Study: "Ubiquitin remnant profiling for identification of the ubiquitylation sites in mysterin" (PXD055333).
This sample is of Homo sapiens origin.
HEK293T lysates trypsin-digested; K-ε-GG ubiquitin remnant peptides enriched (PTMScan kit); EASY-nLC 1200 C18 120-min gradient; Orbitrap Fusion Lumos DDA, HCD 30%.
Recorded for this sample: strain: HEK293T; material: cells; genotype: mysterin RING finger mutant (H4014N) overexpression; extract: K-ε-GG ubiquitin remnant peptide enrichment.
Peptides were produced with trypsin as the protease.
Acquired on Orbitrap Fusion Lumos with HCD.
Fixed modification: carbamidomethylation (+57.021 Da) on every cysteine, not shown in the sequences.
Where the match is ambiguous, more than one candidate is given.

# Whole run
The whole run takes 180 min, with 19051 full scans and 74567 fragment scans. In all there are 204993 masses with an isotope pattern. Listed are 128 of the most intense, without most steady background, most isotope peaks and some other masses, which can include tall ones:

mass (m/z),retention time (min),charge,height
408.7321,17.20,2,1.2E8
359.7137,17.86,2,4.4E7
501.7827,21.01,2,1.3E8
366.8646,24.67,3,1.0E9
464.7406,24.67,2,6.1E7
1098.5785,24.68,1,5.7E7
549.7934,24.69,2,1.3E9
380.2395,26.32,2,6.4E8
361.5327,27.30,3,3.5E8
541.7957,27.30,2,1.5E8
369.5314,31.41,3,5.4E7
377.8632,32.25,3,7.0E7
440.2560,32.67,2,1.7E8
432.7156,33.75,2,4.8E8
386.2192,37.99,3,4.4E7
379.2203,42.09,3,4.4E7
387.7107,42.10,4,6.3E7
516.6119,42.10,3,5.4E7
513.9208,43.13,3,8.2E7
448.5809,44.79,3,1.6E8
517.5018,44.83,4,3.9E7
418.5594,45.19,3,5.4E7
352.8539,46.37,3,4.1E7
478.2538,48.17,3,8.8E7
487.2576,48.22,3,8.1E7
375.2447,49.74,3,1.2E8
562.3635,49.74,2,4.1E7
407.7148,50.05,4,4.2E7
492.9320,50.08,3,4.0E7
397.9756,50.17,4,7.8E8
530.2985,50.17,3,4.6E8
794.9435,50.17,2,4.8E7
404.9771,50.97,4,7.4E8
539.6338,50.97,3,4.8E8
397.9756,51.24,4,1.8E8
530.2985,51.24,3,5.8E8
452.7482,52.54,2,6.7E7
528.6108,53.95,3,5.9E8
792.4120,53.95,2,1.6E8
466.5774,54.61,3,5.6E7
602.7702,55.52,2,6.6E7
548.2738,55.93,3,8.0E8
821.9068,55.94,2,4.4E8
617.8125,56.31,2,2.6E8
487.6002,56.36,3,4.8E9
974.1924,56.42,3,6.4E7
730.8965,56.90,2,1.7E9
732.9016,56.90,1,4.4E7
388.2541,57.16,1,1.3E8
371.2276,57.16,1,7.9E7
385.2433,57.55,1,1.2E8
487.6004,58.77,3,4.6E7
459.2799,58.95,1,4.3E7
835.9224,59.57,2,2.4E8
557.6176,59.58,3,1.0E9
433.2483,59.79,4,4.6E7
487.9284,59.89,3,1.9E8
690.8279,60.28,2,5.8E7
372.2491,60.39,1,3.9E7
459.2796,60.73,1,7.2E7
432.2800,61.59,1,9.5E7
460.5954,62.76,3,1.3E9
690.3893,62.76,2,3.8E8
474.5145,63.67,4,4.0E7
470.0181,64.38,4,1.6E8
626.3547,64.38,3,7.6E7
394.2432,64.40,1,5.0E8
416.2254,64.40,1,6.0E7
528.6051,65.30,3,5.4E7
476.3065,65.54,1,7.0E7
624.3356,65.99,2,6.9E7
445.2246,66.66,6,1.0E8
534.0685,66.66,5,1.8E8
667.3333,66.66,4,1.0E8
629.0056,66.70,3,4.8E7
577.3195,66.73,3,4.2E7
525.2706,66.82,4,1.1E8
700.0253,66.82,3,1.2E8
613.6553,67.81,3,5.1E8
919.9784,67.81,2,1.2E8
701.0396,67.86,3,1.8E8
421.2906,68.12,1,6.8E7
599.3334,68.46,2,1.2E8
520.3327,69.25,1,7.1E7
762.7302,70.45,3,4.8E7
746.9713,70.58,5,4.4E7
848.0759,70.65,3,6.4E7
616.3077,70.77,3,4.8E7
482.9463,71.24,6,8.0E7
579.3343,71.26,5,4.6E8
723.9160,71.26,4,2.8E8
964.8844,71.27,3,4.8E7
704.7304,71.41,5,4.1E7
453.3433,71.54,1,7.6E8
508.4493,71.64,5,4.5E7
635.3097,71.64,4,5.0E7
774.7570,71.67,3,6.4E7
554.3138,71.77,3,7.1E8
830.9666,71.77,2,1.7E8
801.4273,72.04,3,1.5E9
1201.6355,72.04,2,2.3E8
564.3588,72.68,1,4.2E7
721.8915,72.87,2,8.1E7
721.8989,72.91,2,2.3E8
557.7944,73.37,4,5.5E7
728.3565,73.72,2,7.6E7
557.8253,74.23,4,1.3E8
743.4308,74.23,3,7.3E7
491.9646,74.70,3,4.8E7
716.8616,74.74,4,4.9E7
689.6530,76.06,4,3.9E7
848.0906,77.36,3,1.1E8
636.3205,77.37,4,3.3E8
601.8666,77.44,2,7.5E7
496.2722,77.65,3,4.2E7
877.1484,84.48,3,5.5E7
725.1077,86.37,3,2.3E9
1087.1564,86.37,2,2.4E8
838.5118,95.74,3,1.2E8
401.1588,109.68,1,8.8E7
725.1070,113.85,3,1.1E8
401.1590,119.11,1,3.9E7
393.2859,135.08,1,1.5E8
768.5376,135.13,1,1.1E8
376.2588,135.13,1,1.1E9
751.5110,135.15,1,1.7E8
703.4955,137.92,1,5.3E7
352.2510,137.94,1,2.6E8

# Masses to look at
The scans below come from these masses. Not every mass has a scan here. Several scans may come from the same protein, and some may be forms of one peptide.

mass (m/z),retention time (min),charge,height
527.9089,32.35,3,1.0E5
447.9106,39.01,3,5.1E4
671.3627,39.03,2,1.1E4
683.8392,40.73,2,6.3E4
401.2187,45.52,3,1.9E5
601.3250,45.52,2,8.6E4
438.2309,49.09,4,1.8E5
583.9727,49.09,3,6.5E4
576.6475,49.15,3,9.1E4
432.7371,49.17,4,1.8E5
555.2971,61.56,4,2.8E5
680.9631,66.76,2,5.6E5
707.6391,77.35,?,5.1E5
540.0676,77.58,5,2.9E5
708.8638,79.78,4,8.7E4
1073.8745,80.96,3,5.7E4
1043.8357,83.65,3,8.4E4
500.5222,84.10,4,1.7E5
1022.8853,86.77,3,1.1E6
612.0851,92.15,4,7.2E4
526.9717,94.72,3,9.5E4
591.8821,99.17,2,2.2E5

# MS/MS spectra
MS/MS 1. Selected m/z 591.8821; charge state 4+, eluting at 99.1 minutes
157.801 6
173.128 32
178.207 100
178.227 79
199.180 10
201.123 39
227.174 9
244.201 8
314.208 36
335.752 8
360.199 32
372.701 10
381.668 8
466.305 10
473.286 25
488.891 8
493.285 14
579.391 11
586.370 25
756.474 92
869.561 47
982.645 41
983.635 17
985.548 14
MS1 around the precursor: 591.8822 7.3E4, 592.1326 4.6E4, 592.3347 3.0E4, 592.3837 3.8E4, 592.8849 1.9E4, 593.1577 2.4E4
Proposed peptide: no confident match

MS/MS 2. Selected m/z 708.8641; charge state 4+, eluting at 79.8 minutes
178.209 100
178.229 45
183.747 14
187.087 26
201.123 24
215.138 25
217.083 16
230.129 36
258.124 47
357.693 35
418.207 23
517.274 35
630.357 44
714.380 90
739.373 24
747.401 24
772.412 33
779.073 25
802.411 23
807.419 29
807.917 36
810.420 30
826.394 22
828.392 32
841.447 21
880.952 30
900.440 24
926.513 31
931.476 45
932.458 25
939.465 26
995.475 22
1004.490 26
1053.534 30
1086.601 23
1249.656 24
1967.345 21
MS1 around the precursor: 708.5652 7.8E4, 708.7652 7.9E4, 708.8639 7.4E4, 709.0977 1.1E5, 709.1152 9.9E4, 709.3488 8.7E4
Proposed peptide: AWELTQK[GG]TFAYTNHTVLPEALER
ID confidence: fairly high, 90%
Could also be: none
Fragment ions: 230.13: a2, 258.12: b2, 357.69: y6²⁺, 714.38: y6, 739.37: b18³⁺, 807.42: y14²⁺, 807.92: y14²⁺ iso1, 826.39: b13-NH3²⁺, 880.95: y15²⁺, 931.48: y16²⁺

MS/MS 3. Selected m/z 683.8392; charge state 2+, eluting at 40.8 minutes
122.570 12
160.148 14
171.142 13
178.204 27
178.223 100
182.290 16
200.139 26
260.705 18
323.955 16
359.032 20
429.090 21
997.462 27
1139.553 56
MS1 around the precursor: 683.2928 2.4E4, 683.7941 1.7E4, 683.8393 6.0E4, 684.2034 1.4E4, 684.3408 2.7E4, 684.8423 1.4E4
Proposed peptide: NIAASGK[GG]FSSDR
ID confidence: low, 60%
Could also be: none
Fragment ions: 200.14: a2, 997.46: y8, 1139.55: y10

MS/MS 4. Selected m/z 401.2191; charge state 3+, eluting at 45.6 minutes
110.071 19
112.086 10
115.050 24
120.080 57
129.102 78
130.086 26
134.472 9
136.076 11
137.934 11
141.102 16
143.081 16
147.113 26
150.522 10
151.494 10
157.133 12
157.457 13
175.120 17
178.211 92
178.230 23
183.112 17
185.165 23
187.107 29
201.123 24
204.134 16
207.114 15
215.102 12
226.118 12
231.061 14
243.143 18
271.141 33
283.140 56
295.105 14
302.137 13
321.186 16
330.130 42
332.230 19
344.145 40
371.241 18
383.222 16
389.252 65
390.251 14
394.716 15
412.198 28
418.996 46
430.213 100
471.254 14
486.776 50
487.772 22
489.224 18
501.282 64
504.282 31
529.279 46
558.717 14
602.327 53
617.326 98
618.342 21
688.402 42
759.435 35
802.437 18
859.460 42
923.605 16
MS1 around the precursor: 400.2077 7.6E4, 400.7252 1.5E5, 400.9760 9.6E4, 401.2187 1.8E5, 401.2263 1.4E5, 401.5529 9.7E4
Proposed peptide: IDDVAALDK[GG]K
ID confidence: high, 99%
Could also be: none
Fragment ions: 129.10: y1-H2O, 130.09: y1-NH3, 147.11: y1, 201.12: a2, 344.15: b3, 371.24: y2-H2O, 389.25: y2, 504.28: y3, 688.40: y5, 759.44: y6

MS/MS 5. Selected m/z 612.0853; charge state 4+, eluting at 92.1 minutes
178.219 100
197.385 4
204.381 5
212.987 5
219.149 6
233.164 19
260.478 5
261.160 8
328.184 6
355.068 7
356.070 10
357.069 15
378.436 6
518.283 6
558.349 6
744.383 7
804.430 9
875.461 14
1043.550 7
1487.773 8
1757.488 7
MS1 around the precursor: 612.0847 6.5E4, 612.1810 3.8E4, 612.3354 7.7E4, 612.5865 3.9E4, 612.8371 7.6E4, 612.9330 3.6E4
Proposed peptide: IFVDIEKLPWSK[GG]AWELTQK
ID confidence: fairly high, 85%
Could also be: none
Fragment ions: 233.16: a2, 261.16: b2, 328.18: int(VDI), 744.38: y11²⁺, 804.43: y6, 875.46: y7, 1043.55: y16²⁺, 1487.77: y11

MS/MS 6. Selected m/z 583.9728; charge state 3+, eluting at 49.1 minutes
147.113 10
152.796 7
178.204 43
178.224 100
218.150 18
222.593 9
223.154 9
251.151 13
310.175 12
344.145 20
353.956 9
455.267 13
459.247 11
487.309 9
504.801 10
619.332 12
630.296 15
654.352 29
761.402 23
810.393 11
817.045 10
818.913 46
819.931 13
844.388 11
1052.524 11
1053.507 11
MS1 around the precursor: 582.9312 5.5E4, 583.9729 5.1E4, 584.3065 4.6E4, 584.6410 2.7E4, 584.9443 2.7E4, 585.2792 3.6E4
Proposed peptide: IDDVAALDKK[GG]GYEAK
ID confidence: low, 55%
Could also be: IDDVAALDK[GG]KGYEAK - low, 45%
Fragment ions (first sequence): 147.11: y1, 218.15: y2, 344.15: b3, 654.35: y11²⁺, 761.40: y13²⁺, 810.39: y14-NH3²⁺, 818.91: y14²⁺

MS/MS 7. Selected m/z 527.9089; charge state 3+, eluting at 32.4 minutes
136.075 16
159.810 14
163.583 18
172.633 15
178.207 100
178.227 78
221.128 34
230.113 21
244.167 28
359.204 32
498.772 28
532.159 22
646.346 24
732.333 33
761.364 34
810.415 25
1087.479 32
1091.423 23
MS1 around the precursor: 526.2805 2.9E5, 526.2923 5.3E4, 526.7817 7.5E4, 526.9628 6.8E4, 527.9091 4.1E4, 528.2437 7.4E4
Proposed peptide: TQQHYYDK[GG]CPK
ID confidence: high, 98%
Could also be: none
Fragment ions: 136.08: imm. Y, 230.11: b2, 244.17: y2, 646.35: y4, 732.33: y10-NH3²⁺, 761.36: y5, 1087.48: y7

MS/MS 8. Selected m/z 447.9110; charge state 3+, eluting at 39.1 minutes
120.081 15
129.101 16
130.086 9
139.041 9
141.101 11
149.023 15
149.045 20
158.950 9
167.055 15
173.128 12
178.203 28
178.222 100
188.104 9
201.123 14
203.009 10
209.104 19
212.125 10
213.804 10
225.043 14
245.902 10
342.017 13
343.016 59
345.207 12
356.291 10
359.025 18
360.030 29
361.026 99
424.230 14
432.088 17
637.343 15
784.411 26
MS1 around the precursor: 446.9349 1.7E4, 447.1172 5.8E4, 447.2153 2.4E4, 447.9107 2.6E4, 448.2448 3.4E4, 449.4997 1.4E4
Proposed peptide: AHVLHFGK[GG]YR
ID confidence: fairly high, 90%
Could also be: none
Fragment ions: 120.08: imm. F, 209.10: b2, 424.23: y9³⁺, 637.34: y4, 784.41: y5

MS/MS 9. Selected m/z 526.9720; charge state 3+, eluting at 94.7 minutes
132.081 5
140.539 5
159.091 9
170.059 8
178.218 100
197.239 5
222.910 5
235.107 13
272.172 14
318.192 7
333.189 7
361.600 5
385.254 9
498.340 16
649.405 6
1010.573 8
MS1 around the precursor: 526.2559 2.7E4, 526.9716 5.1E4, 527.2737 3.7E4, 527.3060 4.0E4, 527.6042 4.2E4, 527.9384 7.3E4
Proposed peptide: WPVDLVEK[GG]LLPR
ID confidence: fairly high, 90%
Could also be: none
Fragment ions: 159.09: imm. W, 272.17: y2, 385.25: y3, 498.34: y4

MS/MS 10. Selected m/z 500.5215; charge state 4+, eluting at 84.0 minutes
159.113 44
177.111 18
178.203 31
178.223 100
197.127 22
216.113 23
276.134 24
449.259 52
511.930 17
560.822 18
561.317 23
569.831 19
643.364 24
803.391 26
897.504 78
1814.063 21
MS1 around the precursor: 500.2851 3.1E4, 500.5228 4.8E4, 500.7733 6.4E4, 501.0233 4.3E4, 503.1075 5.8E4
Proposed peptide: SVGWGNIFQLPFK[GG]HVR
ID confidence: low, 60%
Could also be: none
Fragment ions: 159.11: a2, 276.13: int(FQ), 449.26: y6²⁺, 561.32: y8-NH3²⁺, 569.83: y8²⁺, 643.36: y9²⁺, 897.50: y6

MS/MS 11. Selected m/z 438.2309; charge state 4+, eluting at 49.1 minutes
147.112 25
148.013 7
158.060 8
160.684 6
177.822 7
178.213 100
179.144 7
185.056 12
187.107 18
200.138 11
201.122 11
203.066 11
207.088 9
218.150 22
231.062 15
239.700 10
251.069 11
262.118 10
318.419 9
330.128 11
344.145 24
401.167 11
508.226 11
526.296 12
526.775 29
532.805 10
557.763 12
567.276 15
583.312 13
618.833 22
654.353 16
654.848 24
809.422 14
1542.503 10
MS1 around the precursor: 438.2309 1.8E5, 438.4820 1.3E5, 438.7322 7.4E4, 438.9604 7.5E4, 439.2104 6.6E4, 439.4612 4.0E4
Proposed peptide: IDDVAALDKK[GG]GYEAK
ID confidence: medium, 80%
Could also be: IDDVAALDK[GG]KGYEAK - very low, 15%
Fragment ions (first sequence): 147.11: y1, 200.14: y2-H2O, 201.12: a2, 218.15: y2, 330.13: int(DDV), 344.15: b3, 401.17: int(DDVA), 526.78: y8²⁺, 567.28: y5, 583.31: y9²⁺, 618.83: y10²⁺, 654.35: y11²⁺, 809.42: y6

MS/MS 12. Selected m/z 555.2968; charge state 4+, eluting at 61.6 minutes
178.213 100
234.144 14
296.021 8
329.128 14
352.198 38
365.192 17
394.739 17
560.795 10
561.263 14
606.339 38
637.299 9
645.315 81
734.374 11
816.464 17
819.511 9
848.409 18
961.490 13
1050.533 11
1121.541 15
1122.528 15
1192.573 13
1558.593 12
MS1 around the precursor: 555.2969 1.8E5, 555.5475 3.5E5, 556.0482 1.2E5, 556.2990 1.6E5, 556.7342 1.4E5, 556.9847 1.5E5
Proposed peptide: LQHINPLLPACLNK[GG]EESK
ID confidence: high, 99%
Could also be: none
Fragment ions: 234.14: y2, 329.13: int(PAC), 352.20: b6²⁺, 365.19: int(HIN), 561.26: y8²⁺, 606.34: b5, 645.32: y10²⁺, 734.37: y5, 816.46: b7, 848.41: y6, 961.49: y7, 1121.54: y8, 1192.57: y9

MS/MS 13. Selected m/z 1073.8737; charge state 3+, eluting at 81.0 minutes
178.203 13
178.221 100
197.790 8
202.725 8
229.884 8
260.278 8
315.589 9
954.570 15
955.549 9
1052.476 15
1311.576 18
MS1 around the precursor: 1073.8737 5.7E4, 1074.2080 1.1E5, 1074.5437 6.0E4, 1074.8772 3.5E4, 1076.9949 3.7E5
Proposed peptide: VSLAEK[GG]VIPATDLSEQISTAGTEASGTGNMK
ID confidence: low, 60%
Could also be: none
Fragment ions: 954.57: b8, 1052.48: y11, 1311.58: y14

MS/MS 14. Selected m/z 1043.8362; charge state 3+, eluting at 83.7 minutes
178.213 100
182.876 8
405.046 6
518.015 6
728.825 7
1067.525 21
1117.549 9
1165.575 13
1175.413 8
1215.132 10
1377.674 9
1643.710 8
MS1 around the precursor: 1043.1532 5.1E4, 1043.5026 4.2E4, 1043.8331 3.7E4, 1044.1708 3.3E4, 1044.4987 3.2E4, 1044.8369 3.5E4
Proposed peptide: QTFYCVPVPGESTWVK[GG]EAYVNANQAR at M+1
ID confidence: low, 60%
Could also be: none
Fragment ions: 1067.53: y18²⁺, 1117.55: y10-H2O, 1165.58: y20²⁺, 1215.13: y21²⁺, 1377.67: y11

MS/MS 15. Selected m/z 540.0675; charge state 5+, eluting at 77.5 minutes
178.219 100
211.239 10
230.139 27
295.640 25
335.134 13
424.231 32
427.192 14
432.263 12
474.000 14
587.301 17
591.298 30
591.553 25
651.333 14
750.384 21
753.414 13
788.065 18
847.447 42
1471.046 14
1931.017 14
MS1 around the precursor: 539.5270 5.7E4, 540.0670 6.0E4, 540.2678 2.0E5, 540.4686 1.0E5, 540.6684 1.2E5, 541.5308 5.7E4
Proposed peptide: YGNPWEK[GG]SRPEFMLPVHFYGK
ID confidence: low, 60%
Could also be: none
Fragment ions: 335.13: b3, 424.23: y7²⁺, 651.33: y5, 750.38: y6, 788.07: y18³⁺, 847.45: y7

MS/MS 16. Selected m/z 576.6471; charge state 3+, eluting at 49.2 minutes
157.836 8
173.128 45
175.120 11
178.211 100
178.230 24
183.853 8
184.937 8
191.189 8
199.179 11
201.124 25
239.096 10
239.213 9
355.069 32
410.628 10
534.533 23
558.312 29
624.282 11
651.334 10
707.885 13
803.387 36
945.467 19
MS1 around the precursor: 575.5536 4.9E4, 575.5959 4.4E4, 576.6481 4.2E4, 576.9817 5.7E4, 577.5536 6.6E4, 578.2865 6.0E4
Proposed peptide: TVIIGGK[GG]AAPGYHMAK
ID confidence: fairly high, 90%
Could also be: none
Fragment ions: 173.13: a2, 201.12: b2, 651.33: y12²⁺, 803.39: y7, 945.47: y9

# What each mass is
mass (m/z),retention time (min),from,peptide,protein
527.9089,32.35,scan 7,TQQHYYDK[GG]CPK,PYGL
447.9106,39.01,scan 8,AHVLHFGK[GG]YR,MCMBP
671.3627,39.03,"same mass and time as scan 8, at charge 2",AHVLHFGK[GG]YR,MCMBP
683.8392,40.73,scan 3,NIAASGK[GG]FSSDR (uncertain),"PYGL, if the peptide is right"
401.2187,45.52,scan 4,IDDVAALDK[GG]K,PYGL
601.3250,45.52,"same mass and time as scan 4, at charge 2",IDDVAALDK[GG]K,PYGL
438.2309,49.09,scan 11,IDDVAALDKK[GG]GYEAK (site uncertain),PYGL
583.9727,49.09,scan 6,IDDVAALDKK[GG]GYEAK (site uncertain),PYGL
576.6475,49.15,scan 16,TVIIGGK[GG]AAPGYHMAK,PYGL
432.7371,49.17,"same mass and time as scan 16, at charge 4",TVIIGGK[GG]AAPGYHMAK,PYGL
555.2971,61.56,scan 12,LQHINPLLPACLNK[GG]EESK,MCMBP
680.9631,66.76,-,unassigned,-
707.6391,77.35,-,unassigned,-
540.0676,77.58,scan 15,YGNPWEK[GG]SRPEFMLPVHFYGK (uncertain),"PYGL, if the peptide is right"
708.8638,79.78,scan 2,AWELTQK[GG]TFAYTNHTVLPEALER,PYGL
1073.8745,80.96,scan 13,VSLAEK[GG]VIPATDLSEQISTAGTEASGTGNMK (uncertain),"PYGL, if the peptide is right"
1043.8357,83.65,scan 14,QTFYCVPVPGESTWVK[GG]EAYVNANQAR at M+1 (uncertain),"MCMBP, if the peptide is right"
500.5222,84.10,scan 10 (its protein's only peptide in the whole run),SVGWGNIFQLPFK[GG]HVR (uncertain),"UNC93B1, if the peptide is right (rests on one peptide)"
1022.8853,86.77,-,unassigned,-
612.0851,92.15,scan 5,IFVDIEKLPWSK[GG]AWELTQK,PYGL
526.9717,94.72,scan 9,WPVDLVEK[GG]LLPR,PYGL
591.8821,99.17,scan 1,unassigned,-

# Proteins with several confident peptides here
- Scans 2, 4, 5, 6, 7, 9, 11 and 16: 7 peptides of Glycogen phosphorylase, liver form (PYGL, P06737). These scans cover residues 71-81, 353-399, 603-618 and 716-730 of its 847 residues. Scans 3, 13 and 15 may belong here too.
- Scans 8 and 12: 2 peptides of Mini-chromosome maintenance complex-binding protein (MCMBP, Q9BTE3). These scans cover residues 94-103 and 315-332 of its 642 residues. Scan 14 may belong here too.